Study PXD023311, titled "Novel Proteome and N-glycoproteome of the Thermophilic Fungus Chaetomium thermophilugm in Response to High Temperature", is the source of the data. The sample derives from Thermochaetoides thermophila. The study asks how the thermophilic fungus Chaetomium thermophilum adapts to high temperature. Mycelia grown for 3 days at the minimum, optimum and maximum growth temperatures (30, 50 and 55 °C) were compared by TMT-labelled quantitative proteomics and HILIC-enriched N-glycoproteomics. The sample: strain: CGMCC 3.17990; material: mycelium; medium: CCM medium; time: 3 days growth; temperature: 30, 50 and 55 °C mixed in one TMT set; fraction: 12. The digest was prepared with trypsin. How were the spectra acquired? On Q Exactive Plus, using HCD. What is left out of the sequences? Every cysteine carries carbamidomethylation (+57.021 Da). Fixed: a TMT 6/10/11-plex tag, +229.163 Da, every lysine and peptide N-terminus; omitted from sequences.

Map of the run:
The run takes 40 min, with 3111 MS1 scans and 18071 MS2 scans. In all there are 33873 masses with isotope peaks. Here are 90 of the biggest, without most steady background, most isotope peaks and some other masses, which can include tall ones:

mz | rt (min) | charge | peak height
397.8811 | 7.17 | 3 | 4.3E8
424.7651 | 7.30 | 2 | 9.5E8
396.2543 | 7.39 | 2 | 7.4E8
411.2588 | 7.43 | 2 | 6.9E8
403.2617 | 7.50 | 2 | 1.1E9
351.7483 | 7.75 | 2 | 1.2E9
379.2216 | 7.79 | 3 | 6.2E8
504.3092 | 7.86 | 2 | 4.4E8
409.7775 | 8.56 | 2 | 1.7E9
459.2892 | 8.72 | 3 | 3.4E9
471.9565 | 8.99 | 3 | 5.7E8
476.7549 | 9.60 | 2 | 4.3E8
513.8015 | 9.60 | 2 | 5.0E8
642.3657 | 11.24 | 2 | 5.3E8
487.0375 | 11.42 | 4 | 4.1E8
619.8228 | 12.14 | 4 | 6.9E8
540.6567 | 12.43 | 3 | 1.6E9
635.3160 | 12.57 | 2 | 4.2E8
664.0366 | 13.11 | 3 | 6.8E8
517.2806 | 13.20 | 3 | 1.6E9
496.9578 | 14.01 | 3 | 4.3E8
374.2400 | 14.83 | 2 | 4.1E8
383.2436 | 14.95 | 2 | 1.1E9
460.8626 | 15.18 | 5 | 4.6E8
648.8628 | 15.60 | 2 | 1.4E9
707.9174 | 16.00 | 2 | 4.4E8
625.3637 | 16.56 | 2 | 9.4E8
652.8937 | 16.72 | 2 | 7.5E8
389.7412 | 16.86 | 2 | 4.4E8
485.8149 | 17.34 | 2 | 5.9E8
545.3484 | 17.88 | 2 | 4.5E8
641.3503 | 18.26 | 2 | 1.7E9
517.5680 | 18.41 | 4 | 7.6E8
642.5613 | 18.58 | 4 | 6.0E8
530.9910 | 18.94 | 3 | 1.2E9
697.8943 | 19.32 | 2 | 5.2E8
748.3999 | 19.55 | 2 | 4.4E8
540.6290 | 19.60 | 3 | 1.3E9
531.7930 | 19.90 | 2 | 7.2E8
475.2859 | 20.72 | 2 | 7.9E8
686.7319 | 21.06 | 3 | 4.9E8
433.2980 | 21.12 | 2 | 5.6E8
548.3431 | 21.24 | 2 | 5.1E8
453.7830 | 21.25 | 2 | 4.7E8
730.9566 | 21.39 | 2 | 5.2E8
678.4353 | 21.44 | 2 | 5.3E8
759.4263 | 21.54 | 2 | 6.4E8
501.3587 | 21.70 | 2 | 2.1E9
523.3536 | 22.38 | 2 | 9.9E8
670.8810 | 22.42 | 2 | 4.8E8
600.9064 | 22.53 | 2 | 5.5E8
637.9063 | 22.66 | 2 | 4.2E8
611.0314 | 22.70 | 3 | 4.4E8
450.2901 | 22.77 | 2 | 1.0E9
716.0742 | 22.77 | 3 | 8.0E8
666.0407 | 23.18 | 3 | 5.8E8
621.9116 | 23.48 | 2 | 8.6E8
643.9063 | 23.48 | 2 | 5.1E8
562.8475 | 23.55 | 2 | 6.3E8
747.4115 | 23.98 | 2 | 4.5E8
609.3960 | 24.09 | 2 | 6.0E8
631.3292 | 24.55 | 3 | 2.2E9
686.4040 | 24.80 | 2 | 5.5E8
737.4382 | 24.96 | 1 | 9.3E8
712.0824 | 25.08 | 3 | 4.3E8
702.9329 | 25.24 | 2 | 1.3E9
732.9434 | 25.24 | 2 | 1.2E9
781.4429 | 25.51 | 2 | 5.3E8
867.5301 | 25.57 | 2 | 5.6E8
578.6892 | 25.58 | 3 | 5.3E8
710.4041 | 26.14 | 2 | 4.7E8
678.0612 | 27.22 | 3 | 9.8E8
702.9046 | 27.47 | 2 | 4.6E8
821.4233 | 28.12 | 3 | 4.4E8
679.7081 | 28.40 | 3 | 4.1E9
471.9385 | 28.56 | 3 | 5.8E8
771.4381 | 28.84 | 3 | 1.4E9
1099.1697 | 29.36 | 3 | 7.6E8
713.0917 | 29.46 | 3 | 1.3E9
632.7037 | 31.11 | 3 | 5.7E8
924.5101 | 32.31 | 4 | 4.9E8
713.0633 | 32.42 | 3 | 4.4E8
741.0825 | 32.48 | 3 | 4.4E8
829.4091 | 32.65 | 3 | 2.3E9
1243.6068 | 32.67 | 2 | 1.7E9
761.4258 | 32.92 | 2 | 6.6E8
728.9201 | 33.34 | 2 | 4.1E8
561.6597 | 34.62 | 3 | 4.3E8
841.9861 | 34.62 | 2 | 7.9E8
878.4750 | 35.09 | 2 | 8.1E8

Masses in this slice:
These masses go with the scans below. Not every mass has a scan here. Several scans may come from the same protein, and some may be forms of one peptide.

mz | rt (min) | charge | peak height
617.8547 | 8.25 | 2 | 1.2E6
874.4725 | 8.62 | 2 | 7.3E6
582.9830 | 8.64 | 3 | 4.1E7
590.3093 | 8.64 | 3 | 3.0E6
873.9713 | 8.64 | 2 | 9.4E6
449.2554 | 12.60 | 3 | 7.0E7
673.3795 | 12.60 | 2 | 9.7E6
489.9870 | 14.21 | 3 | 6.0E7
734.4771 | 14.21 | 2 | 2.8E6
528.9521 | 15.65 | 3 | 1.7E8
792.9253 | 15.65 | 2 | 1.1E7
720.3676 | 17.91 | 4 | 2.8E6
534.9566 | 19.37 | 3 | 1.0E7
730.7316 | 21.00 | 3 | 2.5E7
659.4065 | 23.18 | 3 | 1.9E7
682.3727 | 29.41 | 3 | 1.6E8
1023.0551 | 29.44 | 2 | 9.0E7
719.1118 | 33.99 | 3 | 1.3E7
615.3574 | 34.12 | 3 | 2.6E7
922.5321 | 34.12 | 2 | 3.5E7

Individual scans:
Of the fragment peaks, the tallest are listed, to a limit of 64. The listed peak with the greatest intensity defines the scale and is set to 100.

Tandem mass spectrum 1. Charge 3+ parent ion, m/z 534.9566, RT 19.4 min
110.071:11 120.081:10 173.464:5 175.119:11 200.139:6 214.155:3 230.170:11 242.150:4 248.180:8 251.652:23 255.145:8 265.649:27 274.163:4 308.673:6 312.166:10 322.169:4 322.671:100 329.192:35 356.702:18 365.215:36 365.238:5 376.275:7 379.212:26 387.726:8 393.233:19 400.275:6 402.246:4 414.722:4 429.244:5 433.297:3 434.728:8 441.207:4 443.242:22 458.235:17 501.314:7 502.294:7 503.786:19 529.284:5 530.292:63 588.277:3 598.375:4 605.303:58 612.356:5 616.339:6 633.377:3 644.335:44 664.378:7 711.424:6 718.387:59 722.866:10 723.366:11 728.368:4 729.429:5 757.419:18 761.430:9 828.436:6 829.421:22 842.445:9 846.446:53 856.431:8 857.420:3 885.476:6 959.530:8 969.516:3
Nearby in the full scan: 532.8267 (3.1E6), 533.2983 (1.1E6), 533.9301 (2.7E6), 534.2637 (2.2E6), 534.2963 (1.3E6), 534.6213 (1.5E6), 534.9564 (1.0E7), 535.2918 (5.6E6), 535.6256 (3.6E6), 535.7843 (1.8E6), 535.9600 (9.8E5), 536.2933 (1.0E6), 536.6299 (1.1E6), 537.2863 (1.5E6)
Peak assignments: Imm-H at 110.071; Imm-F at 120.081; y1 at 175.119; internal IQ-CO at 214.155; tag ion at 230.170; internal IQ at 242.150; y2-NH3 at 255.145; b2²⁺ at 265.649; y3-NH3 at 312.166; b3²⁺ at 322.671; y3 at 329.192; a1 at 365.238; b4²⁺ at 379.212; b1 at 393.233; y7-H2O²⁺ at 414.722; b5-NH3²⁺ at 434.728; y4-NH3 at 441.207; b5²⁺ at 443.242; y4 at 458.235; a2 at 502.294; prec-NH3³⁺ at 529.284; b2 at 530.292; y5-NH3 at 588.277; y5 at 605.303; a3 at 616.339; b3 at 644.335; y6 at 718.387; b4 at 757.419; y7-H2O at 828.436; y7-NH3 at 829.421; y7 at 846.446; b5 at 885.476; y8 at 959.530
Putative IDs: {"YHNIQIFEGPR": "99%"}

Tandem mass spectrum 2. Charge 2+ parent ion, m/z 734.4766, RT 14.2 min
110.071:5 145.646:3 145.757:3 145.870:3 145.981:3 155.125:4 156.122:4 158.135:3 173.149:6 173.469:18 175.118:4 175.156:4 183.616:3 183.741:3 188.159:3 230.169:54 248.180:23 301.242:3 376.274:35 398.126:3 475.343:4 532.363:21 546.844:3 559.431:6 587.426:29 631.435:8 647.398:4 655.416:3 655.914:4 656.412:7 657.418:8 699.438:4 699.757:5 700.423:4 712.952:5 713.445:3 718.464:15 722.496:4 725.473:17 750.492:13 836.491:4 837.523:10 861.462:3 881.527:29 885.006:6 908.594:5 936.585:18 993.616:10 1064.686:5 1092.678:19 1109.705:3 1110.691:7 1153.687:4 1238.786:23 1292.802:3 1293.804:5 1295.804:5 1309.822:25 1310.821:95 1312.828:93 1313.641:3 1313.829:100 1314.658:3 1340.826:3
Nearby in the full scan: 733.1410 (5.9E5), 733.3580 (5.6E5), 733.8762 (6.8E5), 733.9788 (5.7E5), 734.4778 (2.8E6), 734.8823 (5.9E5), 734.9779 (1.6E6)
Peak assignments: tag ion at 230.169; y1 at 376.274; y2 at 475.343; y3 at 532.363; b6²⁺ at 546.844; a1 at 559.431; b1 at 587.426; y4 at 631.435; y5 at 718.464; a2 at 722.496; prec-H2O²⁺ at 725.473; b2 at 750.492; b3 at 837.523; y6 at 881.527; a4 at 908.594; b4 at 936.585; b5 at 993.616; a6 at 1064.686; b6 at 1092.678
Putative IDs: {"KYSVGVK": "99%"}

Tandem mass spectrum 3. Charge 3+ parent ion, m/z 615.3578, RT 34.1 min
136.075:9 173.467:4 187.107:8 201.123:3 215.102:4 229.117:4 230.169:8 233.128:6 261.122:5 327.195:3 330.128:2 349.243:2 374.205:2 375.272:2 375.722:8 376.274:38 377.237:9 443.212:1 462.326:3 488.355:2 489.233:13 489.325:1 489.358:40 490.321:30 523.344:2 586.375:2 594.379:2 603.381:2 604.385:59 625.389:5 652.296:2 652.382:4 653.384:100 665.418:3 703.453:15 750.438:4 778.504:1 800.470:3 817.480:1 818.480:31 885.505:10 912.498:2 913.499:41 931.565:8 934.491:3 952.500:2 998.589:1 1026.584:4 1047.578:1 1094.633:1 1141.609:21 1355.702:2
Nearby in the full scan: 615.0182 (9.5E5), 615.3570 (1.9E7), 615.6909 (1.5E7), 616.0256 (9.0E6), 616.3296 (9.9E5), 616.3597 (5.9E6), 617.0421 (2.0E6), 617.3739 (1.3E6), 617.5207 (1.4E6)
Peak assignments: Imm-Y at 136.075; internal DV-CO at 187.107; internal LD-CO at 201.123; internal DV at 215.102; internal LD at 229.117; tag ion at 230.169; internal YP-CO at 233.128; internal YP at 261.122; internal DVD at 330.128; a1 at 349.243; internal IYP at 374.205; y1 at 376.274; b1 at 377.237; internal LDVD at 443.212; a2 at 462.326; internal PYLD at 489.233; y2 at 489.358; b2 at 490.321; y3-H2O at 586.375; y3 at 604.385; a3 at 625.389; b3 at 653.384; y4 at 703.453; b4 at 750.438; y5-H2O at 800.470; y5 at 818.480; a5 at 885.505; b5 at 913.499; y6 at 931.565; a6 at 998.589; b6 at 1026.584; y7 at 1094.633; b7 at 1141.609; b9 at 1355.702
Putative IDs: {"FIYPYLDVDLK": "99%"}

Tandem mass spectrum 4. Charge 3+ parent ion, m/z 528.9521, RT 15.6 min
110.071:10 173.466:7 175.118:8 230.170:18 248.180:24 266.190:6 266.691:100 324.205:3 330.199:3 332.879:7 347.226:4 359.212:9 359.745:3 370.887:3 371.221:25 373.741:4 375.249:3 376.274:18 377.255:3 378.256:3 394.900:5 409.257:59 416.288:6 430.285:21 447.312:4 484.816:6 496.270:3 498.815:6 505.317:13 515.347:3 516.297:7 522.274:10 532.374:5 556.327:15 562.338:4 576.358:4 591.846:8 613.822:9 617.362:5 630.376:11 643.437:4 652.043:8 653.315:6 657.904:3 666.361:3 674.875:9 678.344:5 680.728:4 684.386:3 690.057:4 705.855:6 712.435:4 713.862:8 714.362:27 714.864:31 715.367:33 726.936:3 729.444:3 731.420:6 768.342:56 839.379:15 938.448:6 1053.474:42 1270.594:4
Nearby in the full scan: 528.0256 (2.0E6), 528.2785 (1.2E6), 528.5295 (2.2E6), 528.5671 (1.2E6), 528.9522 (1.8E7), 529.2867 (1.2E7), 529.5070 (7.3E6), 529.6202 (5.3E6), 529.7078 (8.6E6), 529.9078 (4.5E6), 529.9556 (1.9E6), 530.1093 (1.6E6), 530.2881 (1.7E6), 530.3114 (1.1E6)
Peak assignments: y1 at 175.118; tag ion at 230.170; y2²⁺ at 266.691; y3²⁺ at 324.205; b1 at 359.212; y4²⁺ at 373.741; y5²⁺ at 409.257; y2-NH3 at 515.347; b2 at 522.274; y2 at 532.374; y8²⁺ at 613.822; y3-NH3 at 630.376; b3 at 653.315; y4-NH3 at 729.444; b4 at 768.342; b5 at 839.379; b6 at 938.448; b7 at 1053.474
Putative IDs: {"EYMDAVDKR": "99%"}

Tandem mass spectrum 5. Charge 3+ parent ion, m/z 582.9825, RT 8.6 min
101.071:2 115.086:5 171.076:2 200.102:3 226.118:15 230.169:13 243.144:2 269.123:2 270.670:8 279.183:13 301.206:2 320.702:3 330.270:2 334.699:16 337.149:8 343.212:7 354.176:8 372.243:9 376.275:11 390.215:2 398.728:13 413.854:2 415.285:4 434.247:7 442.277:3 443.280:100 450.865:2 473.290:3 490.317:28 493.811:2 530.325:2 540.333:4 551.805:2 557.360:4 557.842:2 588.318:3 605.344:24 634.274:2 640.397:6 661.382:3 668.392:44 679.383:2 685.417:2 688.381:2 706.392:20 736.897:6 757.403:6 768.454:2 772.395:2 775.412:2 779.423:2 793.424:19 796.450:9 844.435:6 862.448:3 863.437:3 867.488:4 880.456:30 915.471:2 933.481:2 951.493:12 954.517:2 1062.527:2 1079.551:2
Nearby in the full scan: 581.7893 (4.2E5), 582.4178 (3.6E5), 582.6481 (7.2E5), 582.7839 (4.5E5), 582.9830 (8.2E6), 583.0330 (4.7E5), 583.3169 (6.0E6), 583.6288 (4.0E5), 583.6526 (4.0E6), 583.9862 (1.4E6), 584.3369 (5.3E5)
Peak assignments: Imm-Q at 101.071; internal QA at 200.102; internal PQ at 226.118; tag ion at 230.169; b1 at 301.206; internal PQQ at 354.176; b2 at 372.243; y1 at 376.275; a3 at 415.285; b3 at 443.280; y2-NH3 at 473.290; y2 at 490.317; b4 at 540.333; y3-NH3 at 588.318; y3 at 605.344; a5 at 640.397; b5 at 668.392; y4-H2O at 688.381; y4 at 706.392; a6 at 768.454; y5-H2O at 775.412; b6-NH3 at 779.423; y5 at 793.424; b6 at 796.450; y6-H2O at 862.448; y6-NH3 at 863.437; b7 at 867.488; y6 at 880.456; y7-H2O at 933.481; y7 at 951.493; b8 at 954.517; y8-NH3 at 1062.527; y8 at 1079.551
Putative IDs: {"AAAPQQASSTDNK": "99%"}

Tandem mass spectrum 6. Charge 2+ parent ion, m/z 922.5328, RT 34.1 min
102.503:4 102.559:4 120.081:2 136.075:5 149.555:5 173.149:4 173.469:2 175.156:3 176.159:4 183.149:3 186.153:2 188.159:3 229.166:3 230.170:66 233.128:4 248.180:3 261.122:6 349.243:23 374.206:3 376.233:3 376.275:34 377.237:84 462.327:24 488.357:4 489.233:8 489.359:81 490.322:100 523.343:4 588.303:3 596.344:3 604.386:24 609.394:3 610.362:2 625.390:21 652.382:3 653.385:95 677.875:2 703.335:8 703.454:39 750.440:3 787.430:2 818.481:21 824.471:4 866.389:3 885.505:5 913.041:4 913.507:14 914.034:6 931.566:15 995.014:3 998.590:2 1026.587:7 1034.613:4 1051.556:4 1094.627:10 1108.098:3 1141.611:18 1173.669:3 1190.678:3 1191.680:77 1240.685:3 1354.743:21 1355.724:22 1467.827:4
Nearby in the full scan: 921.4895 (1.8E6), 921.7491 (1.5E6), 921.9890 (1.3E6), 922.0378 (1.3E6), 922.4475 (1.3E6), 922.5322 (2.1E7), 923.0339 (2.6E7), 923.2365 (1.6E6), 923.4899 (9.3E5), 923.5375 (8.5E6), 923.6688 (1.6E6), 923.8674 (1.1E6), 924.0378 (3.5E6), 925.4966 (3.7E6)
Same neutral mass as scan 3, at another charge and at about the same time. The peaks in common include that scan's b7, y1, y2, y3, y4, y5, y6 and y7.
Peak assignments: Imm-F at 120.081; Imm-Y at 136.075; tag ion at 230.170; internal YP-CO at 233.128; internal YP at 261.122; a1 at 349.243; internal IYP at 374.206; y1 at 376.275; b1 at 377.237; a2 at 462.327; internal PYLD at 489.233; y2 at 489.359; b2 at 490.322; internal PYLDV at 588.303; y8²⁺ at 596.344; y3 at 604.386; a3 at 625.390; b3 at 653.385; y9²⁺ at 677.875; y4 at 703.454; b4 at 750.440; y5 at 818.481; a5 at 885.505; b5 at 913.507; y6 at 931.566; a6 at 998.590; b6 at 1026.587; y7 at 1094.627; b7 at 1141.611; y8-H2O at 1173.669; y8 at 1191.680; b8 at 1240.685; y9 at 1354.743; y10 at 1467.827
Putative IDs: {"FIYPYLDVDLK": "99%"}

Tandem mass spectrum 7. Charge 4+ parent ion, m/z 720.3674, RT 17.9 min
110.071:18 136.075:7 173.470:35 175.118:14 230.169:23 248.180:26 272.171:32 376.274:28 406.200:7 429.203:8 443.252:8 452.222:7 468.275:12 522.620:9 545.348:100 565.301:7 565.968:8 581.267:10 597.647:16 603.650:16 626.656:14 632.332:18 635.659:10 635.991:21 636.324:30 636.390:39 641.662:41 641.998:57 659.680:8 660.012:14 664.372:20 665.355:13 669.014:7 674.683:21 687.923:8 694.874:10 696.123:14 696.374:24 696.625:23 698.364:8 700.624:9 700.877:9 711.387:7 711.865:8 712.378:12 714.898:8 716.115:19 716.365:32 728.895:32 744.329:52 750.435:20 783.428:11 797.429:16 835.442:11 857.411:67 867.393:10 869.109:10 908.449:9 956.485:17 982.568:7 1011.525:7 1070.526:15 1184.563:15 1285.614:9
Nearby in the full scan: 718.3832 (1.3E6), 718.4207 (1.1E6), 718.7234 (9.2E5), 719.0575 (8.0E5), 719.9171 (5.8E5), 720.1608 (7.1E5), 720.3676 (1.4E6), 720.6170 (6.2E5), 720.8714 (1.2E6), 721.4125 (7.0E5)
Peak assignments: Imm-H at 110.071; Imm-Y at 136.075; y1 at 175.118; tag ion at 230.169; internal LYE at 406.200; b5²⁺ at 429.203; b7³⁺ at 443.252; y3 at 452.222; b2 at 468.275; y4 at 581.267; b11³⁺ at 603.650; b12³⁺ at 641.662; b12³⁺ M+1 at 641.998; b7²⁺ at 664.372; b13³⁺ at 674.683; b14³⁺ at 712.378; prec-NH3⁴⁺ at 716.115; prec-NH3⁴⁺ M+1 at 716.365; b8²⁺ at 728.895; y5 at 744.329; b9²⁺ at 797.429; b5 at 857.411; y7 at 956.485; b13²⁺ at 1011.525; y8 at 1070.526; y9 at 1184.563; y10 at 1285.614
Putative IDs: {"THMEELKEHTNNVLYENYR": "99%"}

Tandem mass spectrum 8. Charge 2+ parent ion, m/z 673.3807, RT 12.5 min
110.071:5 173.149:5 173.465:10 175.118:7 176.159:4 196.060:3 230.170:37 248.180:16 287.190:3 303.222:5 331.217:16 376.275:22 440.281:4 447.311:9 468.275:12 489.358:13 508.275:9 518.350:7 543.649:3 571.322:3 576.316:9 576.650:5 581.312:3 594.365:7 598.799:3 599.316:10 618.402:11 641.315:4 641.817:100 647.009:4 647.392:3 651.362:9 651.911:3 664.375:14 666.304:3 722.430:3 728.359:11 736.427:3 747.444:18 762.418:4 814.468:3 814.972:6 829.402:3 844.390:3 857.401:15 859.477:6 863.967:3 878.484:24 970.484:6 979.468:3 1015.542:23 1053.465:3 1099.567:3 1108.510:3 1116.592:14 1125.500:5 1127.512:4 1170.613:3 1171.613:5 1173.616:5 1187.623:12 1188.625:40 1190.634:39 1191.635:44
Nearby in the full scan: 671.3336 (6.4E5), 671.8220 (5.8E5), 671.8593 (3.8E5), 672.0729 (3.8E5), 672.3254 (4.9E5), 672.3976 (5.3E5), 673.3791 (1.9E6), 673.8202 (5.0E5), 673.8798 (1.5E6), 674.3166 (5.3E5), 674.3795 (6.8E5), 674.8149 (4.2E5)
Peak assignments: Imm-H at 110.071; tag ion at 230.170; a1 at 303.222; b1 at 331.217; y1 at 376.275; a2 at 440.281; b2 at 468.275; y2 at 489.358; y6²⁺ at 508.275; a3 at 571.322; b3 at 599.316; y3 at 618.402; prec-H2O²⁺ at 664.375; b4 at 728.359; y4 at 747.444; a5 at 829.402; b5 at 857.401; y5 at 878.484; b6 at 970.484; y6 at 1015.542
Putative IDs: {"THMEELK": "99%"}

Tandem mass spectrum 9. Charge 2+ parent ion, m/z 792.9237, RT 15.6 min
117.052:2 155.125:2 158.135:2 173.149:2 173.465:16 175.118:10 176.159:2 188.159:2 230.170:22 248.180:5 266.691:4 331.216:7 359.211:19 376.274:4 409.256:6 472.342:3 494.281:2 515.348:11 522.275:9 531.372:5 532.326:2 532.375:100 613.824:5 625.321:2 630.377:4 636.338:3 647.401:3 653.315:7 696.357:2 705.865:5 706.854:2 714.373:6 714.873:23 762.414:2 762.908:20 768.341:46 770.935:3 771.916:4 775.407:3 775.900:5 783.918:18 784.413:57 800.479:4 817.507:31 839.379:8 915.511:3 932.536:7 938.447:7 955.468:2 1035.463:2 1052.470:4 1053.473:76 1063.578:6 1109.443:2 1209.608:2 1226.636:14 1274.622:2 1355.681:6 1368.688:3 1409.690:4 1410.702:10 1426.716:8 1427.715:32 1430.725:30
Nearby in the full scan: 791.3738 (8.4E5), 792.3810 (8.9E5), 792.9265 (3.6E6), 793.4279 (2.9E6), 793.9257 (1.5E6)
The same neutral mass as scan 4, in a different charge state and at about the same time. Shared peaks include that scan's b4, b5, b6, b7, y1, y2, y5²⁺ and y8²⁺.
Peak assignments: y1 at 175.118; tag ion at 230.170; a1 at 331.216; b1 at 359.211; y5²⁺ at 409.256; a2 at 494.281; y2-NH3 at 515.348; b2 at 522.275; y2 at 532.375; y8²⁺ at 613.824; a3 at 625.321; y3-NH3 at 630.377; y3 at 647.401; b3 at 653.315; b8²⁺ at 705.865; b4 at 768.341; prec-H2O²⁺ at 783.918; prec-NH3²⁺ at 784.413; y5-NH3 at 800.479; y5 at 817.507; b5 at 839.379; y6-NH3 at 915.511; y6 at 932.536; b6 at 938.447; b7-H2O at 1035.463; b7 at 1053.473; y7 at 1063.578; y8-NH3 at 1209.608; y8 at 1226.636
Putative IDs: {"EYMDAVDKR": "99%"}

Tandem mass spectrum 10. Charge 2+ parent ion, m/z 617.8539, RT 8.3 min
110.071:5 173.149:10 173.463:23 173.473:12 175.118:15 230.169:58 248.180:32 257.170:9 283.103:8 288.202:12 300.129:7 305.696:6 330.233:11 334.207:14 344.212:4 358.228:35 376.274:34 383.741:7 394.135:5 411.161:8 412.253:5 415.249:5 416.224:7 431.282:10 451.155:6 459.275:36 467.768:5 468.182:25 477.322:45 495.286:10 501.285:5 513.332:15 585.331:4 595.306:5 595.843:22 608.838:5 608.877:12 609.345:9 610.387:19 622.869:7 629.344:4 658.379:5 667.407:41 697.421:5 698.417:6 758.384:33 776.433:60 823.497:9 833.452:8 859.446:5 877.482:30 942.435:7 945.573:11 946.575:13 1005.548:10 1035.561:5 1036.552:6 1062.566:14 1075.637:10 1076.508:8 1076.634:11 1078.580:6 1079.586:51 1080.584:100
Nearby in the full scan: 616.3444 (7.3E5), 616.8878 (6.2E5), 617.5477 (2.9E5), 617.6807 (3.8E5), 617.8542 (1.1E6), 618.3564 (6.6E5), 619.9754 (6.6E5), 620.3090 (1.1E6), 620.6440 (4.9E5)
Peak assignments: tag ion at 230.169; a1 at 330.233; b1 at 358.228; y1 at 376.274; a2 at 431.282; b2 at 459.275; y2 at 477.322; prec-NH3²⁺ at 609.345; b5 at 758.384; y5 at 776.433; y6 at 877.482
Putative IDs: {"QTPSDTK": "85%", "other": "15%"}

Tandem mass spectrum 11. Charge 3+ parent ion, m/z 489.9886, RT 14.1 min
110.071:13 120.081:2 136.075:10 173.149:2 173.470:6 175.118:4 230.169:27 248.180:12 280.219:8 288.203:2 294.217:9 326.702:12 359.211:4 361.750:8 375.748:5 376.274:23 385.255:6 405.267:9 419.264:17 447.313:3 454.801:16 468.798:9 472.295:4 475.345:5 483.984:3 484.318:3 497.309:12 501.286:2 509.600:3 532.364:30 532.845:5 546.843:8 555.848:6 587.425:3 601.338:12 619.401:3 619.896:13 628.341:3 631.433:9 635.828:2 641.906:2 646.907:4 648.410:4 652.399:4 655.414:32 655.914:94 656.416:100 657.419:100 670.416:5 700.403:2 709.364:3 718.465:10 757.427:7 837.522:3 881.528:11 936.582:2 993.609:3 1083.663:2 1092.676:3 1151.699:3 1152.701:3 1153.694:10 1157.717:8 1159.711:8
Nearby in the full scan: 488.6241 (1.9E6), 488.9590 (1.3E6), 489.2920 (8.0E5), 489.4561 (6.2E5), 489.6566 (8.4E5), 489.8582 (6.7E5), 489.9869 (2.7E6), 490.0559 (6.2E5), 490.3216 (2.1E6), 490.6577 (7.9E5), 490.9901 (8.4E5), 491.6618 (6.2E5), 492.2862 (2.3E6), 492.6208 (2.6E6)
The same neutral mass as scan 2, in a different charge state and at about the same time. Recurring here: scan 2's b6, b6²⁺, y1, y2, y3, y4, y5 and y6.
Peak assignments: Imm-Y at 136.075; tag ion at 230.169; b1²⁺ at 294.217; b2²⁺ at 375.748; y1 at 376.274; b3²⁺ at 419.264; b4²⁺ at 468.798; y2 at 475.345; prec-H2O³⁺ at 483.984; prec-H2O³⁺ M+1 at 484.318; b5²⁺ at 497.309; y3 at 532.364; b6²⁺ at 546.843; b1 at 587.425; y4 at 631.433; y5 at 718.465; b3 at 837.522; y6 at 881.528; b4 at 936.582; b5 at 993.609; b6 at 1092.676
Putative IDs: {"KYSVGVK": "99%"}

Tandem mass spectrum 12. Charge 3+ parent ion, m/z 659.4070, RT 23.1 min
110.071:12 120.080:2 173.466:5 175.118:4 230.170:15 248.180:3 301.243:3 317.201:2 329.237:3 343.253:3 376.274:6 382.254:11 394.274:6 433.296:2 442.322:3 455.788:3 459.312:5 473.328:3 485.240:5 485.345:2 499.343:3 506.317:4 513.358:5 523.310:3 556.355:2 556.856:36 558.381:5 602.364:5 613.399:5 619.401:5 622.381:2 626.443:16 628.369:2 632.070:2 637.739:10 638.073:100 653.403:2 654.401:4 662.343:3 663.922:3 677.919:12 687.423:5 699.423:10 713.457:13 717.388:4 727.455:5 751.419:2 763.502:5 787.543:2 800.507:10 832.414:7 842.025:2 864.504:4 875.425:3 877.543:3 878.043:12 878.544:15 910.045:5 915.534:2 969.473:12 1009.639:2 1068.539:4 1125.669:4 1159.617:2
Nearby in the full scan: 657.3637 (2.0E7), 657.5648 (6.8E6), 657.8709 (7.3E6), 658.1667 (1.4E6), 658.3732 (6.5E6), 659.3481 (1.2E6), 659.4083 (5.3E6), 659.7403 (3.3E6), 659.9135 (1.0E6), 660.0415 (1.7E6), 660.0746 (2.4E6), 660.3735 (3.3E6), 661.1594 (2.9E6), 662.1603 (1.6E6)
Peak assignments: tag ion at 230.170; b1 at 317.201; y1 at 376.274; b3²⁺ at 394.274; y2-CH4SO at 459.312; b5²⁺ at 499.343; y2 at 523.310; b6²⁺ at 556.856; y3-CH4SO at 558.381; b7²⁺ at 613.399; y3 at 622.381; prec-CH4SO³⁺ at 638.073; prec-H2O³⁺ at 653.403; b8²⁺ at 677.919; y4-CH4SO at 687.423; b9²⁺ at 727.455; y4 at 751.419; b3 at 787.543; y5-CH4SO at 800.507; y5 at 864.504; y6-CH4SO at 915.534; y8-CH4SO at 1125.669
Putative IDs: {"SLKPLDIEVM(ox)K": "99%"}

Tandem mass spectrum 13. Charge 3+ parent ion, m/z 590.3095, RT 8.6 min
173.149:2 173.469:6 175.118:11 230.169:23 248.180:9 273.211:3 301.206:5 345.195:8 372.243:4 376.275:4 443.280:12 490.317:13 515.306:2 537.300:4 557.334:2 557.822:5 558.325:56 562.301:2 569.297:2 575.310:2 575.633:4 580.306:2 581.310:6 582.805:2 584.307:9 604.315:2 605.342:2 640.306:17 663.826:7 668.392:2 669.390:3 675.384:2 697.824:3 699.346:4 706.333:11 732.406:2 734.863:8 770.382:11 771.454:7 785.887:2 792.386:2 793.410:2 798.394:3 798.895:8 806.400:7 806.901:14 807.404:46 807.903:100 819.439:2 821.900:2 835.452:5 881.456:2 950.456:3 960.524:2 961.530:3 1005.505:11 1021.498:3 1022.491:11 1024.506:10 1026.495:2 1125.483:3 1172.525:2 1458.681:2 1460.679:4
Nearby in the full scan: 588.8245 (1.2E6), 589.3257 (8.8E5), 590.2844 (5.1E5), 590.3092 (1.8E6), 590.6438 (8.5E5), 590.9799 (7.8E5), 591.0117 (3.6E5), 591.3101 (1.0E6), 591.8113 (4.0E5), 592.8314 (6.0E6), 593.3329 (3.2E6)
Peak assignments: no ion series assigned
Putative IDs: unknown

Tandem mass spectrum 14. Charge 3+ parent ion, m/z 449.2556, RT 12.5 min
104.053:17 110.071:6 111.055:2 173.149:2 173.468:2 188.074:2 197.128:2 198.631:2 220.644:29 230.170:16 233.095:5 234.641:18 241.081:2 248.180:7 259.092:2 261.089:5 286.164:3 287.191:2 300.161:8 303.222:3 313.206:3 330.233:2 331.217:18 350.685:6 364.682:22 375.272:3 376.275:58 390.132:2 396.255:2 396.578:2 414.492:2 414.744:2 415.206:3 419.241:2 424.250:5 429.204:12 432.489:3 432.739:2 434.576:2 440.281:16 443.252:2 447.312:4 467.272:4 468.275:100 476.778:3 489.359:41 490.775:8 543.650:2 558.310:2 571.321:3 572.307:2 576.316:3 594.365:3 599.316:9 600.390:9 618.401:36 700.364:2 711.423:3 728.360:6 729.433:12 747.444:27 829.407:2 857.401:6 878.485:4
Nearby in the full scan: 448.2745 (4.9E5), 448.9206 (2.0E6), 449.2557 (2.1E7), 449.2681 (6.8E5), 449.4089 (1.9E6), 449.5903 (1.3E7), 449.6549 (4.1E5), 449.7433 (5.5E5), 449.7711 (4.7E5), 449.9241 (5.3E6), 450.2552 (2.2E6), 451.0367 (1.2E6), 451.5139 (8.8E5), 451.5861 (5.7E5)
Same neutral mass as scan 8, in a different charge state and at about the same time. Shared peaks include scan 8's b3, b4, b5, y1, y2, y3, y4 and y5.
Peak assignments: Imm-M at 104.053; Imm-H at 110.071; tag ion at 230.170; internal ME-CO at 233.095; b2²⁺ at 234.641; internal EE-H2O at 241.081; internal EE at 259.092; internal ME at 261.089; b3²⁺ at 300.161; a1 at 303.222; b1 at 331.217; b4²⁺ at 364.682; y1 at 376.275; internal MEE at 390.132; b5²⁺ at 429.204; a2 at 440.281; prec-H2O³⁺ at 443.252; b2 at 468.275; y2 at 489.359; a3 at 571.321; b3 at 599.316; y3-H2O at 600.390; y3 at 618.401; a4 at 700.364; b4 at 728.360; y4-H2O at 729.433; y4 at 747.444; a5 at 829.407; b5 at 857.401; y5 at 878.485
Putative IDs: {"THMEELK": "99%"}

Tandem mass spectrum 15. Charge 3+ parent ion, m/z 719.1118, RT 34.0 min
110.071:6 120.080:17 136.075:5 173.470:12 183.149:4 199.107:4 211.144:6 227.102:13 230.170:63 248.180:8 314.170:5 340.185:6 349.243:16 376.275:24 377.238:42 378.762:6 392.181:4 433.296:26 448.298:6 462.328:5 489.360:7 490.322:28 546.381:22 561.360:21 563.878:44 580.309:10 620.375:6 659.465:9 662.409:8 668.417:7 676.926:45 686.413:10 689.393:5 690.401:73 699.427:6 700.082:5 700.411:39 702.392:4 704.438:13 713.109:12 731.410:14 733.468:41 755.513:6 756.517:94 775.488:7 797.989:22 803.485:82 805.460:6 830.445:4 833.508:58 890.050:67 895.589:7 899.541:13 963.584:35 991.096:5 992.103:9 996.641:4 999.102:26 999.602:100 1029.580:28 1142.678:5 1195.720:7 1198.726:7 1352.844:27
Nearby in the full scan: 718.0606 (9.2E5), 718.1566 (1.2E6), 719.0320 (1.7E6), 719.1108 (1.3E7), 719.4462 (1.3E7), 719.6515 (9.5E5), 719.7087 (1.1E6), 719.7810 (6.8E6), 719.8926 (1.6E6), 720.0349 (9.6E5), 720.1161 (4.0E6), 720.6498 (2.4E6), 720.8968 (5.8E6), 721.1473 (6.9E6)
Peak assignments: Imm-F at 120.080; internal IP-CO at 183.149; internal PE-CO at 199.107; internal IP at 211.144; internal PE at 227.102; tag ion at 230.170; internal LAE at 314.170; internal EIP at 340.185; a1 at 349.243; y1 at 376.275; b1 at 377.238; y5²⁺ at 378.762; y2 at 433.296; y6-NH3²⁺ at 448.298; a2 at 462.328; b2 at 490.322; y3 at 546.381; b3 at 561.360; y8²⁺ at 563.878; y4 at 659.465; a4 at 662.409; y10-NH3²⁺ at 668.417; y10²⁺ at 676.926; b4 at 690.401; b10²⁺ at 700.411; prec-H2O³⁺ at 713.109; y11²⁺ at 733.468; y5 at 756.517; a5 at 775.488; y12²⁺ at 797.989; b5 at 803.485; y13²⁺ at 833.508; y14²⁺ at 890.050; y6-NH3 at 895.589; y7-NH3 at 996.641; b7 at 1029.580; y10 at 1352.844
Putative IDs: {"FLAEIPELTRPLLGK": "99%"}

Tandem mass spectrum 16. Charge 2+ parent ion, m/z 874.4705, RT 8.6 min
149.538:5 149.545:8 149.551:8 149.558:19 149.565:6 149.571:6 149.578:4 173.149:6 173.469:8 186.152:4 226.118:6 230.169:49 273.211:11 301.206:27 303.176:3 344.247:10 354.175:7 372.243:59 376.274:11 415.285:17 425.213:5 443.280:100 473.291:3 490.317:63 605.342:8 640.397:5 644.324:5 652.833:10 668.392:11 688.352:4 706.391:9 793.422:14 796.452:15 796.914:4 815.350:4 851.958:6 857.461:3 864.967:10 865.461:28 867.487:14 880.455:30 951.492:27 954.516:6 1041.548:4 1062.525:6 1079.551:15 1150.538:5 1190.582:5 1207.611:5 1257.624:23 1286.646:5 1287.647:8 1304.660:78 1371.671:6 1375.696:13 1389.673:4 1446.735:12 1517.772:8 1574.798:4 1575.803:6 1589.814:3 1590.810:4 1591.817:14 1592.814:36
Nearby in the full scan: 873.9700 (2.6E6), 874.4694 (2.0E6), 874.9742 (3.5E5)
Peak assignments: internal PQ at 226.118; tag ion at 230.169; a1 at 273.211; b1 at 301.206; a2 at 344.247; internal PQQ at 354.175; b2 at 372.243; y1 at 376.274; a3 at 415.285; internal APQQ at 425.213; b3 at 443.280; y2-NH3 at 473.291; y2 at 490.317; y3 at 605.342; a5 at 640.397; y10-NH3²⁺ at 644.324; y10²⁺ at 652.833; b5 at 668.392; y11²⁺ at 688.352; y4 at 706.391; y5 at 793.422; b6 at 796.452; prec-H2O²⁺ at 864.967; prec-NH3²⁺ at 865.461; b7 at 867.487; y6 at 880.455; y7 at 951.492; b8 at 954.516; b9 at 1041.548; y8-NH3 at 1062.525; y8 at 1079.551; y9-NH3 at 1190.582; y9 at 1207.611; b11 at 1257.624; y10-H2O at 1286.646; y10-H2O M+1 at 1287.647; y10 at 1304.660; b12 at 1371.671; y11 at 1375.696; y12 at 1446.735
Putative IDs: {"AAAPQQASSTDNK at M+1": "99%"}

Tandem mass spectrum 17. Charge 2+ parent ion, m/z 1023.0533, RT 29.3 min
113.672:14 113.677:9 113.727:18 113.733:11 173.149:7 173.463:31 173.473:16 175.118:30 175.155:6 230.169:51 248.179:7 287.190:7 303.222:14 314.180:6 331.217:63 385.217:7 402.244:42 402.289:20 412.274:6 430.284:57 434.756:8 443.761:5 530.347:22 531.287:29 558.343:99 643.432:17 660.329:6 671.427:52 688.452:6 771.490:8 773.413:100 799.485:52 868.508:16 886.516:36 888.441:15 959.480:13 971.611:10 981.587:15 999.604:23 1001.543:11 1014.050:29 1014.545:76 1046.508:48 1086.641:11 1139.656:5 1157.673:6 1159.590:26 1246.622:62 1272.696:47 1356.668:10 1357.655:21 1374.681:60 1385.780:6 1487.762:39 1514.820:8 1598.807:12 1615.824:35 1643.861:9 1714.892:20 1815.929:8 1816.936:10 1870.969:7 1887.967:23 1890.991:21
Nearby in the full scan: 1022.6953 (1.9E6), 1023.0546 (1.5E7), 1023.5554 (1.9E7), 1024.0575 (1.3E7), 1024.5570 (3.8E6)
Peak assignments: y1 at 175.118; tag ion at 230.169; a1 at 303.222; y3-NH3 at 314.180; b1 at 331.217; y4-NH3 at 385.217; y4 at 402.244; a2 at 402.289; b2-H2O at 412.274; b2 at 430.284; a3 at 530.347; y5 at 531.287; b3 at 558.343; a4 at 643.432; y6 at 660.329; b4 at 671.427; a5 at 771.490; y7 at 773.413; b5 at 799.485; b6-H2O at 868.508; b6 at 886.516; y8 at 888.441; y9 at 959.480; a7 at 971.611; b7-H2O at 981.587; b7 at 999.604; prec-H2O²⁺ at 1014.050; prec-NH3²⁺ at 1014.545; y10 at 1046.508; b8 at 1086.641; b9-H2O at 1139.656; b9 at 1157.673; y11 at 1159.590; y12 at 1246.622; b10 at 1272.696; y13-H2O at 1356.668; y13-NH3 at 1357.655; y13 at 1374.681; b11 at 1385.780; y14 at 1487.762; b12 at 1514.820; y15-NH3 at 1598.807; y15 at 1615.824; b13 at 1643.861; b14 at 1714.892
Putative IDs: {"TVQIQSISADIEEAGVR": "99%"}

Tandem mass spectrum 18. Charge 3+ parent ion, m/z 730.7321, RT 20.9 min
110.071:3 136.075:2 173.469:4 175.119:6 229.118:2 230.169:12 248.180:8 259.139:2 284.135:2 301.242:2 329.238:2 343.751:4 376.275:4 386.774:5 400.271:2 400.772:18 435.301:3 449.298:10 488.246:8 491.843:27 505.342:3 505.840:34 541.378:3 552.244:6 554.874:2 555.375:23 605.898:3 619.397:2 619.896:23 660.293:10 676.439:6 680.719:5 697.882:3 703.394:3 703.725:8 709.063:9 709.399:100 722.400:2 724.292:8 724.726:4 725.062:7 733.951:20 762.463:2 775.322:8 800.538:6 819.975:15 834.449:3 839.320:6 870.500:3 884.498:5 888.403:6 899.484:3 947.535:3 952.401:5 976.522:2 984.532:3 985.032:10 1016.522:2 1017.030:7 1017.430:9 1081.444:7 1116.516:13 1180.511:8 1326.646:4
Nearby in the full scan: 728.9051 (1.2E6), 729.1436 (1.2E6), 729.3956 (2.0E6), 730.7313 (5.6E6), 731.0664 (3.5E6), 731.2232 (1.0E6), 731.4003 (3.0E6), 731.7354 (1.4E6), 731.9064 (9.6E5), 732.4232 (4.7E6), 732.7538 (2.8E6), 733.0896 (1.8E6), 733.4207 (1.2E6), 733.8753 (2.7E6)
Peak assignments: y1 at 175.119; internal VE at 229.118; tag ion at 230.169; y2-NH3 at 259.139; a1 at 301.242; b1 at 329.238; b2²⁺ at 343.751; b3²⁺ at 400.772; b4²⁺ at 449.298; y4-CH4SO at 488.246; b5²⁺ at 505.840; y4 at 552.244; b6²⁺ at 555.375; b7²⁺ at 619.896; y6-CH4SO at 660.293; b8²⁺ at 676.439; prec-CH4SO³⁺ at 709.399; y6 at 724.292; prec-H2O³⁺ at 724.726; prec-NH3³⁺ at 725.062; b9²⁺ at 733.951; b10²⁺ at 762.463; y7-CH4SO at 775.322; b3 at 800.538; b11²⁺ at 819.975; y7 at 839.320; b12²⁺ at 884.498; y8-CH4SO at 888.403; y8 at 952.401; y9 at 1081.444; y10-CH4SO at 1116.516; y10 at 1180.511; y12-CH4SO at 1326.646
Putative IDs: {"VKNPIVELDGDEM(ox)TR": "99%"}

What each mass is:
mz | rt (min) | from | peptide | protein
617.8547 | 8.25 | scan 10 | QTPSDTK | Septin-like protein (G0S572)
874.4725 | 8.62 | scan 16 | AAAPQQASSTDNK at M+1 | Septin-like protein (G0S572)
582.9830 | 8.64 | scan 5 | AAAPQQASSTDNK | Septin-like protein (G0S572)
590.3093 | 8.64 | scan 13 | unlabelled | -
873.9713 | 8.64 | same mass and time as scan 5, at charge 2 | AAAPQQASSTDNK | Septin-like protein (G0S572)
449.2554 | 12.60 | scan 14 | THMEELK | Septin-like protein (G0S572)
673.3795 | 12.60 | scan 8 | THMEELK | Septin-like protein (G0S572)
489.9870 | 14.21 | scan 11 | KYSVGVK | Isocitrate dehydrogenase [NADP] (G0S9K2)
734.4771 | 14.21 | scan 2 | KYSVGVK | Isocitrate dehydrogenase [NADP] (G0S9K2)
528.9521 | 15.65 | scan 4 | EYMDAVDKR | Isocitrate dehydrogenase [NADP] (G0S9K2)
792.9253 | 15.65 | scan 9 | EYMDAVDKR | Isocitrate dehydrogenase [NADP] (G0S9K2)
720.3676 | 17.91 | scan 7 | THMEELKEHTNNVLYENYR | Septin-like protein (G0S572)
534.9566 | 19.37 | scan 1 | YHNIQIFEGPR | Septin-like protein (G0S572)
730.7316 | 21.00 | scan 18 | VKNPIVELDGDEM(ox)TR | Isocitrate dehydrogenase [NADP] (G0S9K2)
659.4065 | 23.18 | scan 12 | SLKPLDIEVM(ox)K | Septin-like protein (G0S572)
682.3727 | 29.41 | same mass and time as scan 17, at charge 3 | TVQIQSISADIEEAGVR | Septin-like protein (G0S572)
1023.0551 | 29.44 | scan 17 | TVQIQSISADIEEAGVR | Septin-like protein (G0S572)
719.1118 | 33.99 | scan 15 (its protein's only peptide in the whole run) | FLAEIPELTRPLLGK | Putative cleavage and polyadenylation protein (G0SHT0) (rests on one peptide)
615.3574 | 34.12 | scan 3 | FIYPYLDVDLK | Isocitrate dehydrogenase [NADP] (G0S9K2)
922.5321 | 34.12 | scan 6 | FIYPYLDVDLK | Isocitrate dehydrogenase [NADP] (G0S9K2)

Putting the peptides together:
- Scans 1, 5, 7, 8, 10, 12, 14, 16 and 17: 7 peptides of Septin-like protein (CTHT_0032480, G0S572, Chaetomium thermophilum). These scans cover residues 158-177, 249-265, 330-340, 376-386 and 454-472 of its 580 residues.
- Scans 2, 3, 4, 6, 9, 11 and 18: 4 peptides of Isocitrate dehydrogenase [NADP] (CTHT_0046180, G0S9K2, Chaetomium thermophilum). These scans cover residues 75-89, 99-109, 135-141 and 462-470 of its 482 residues.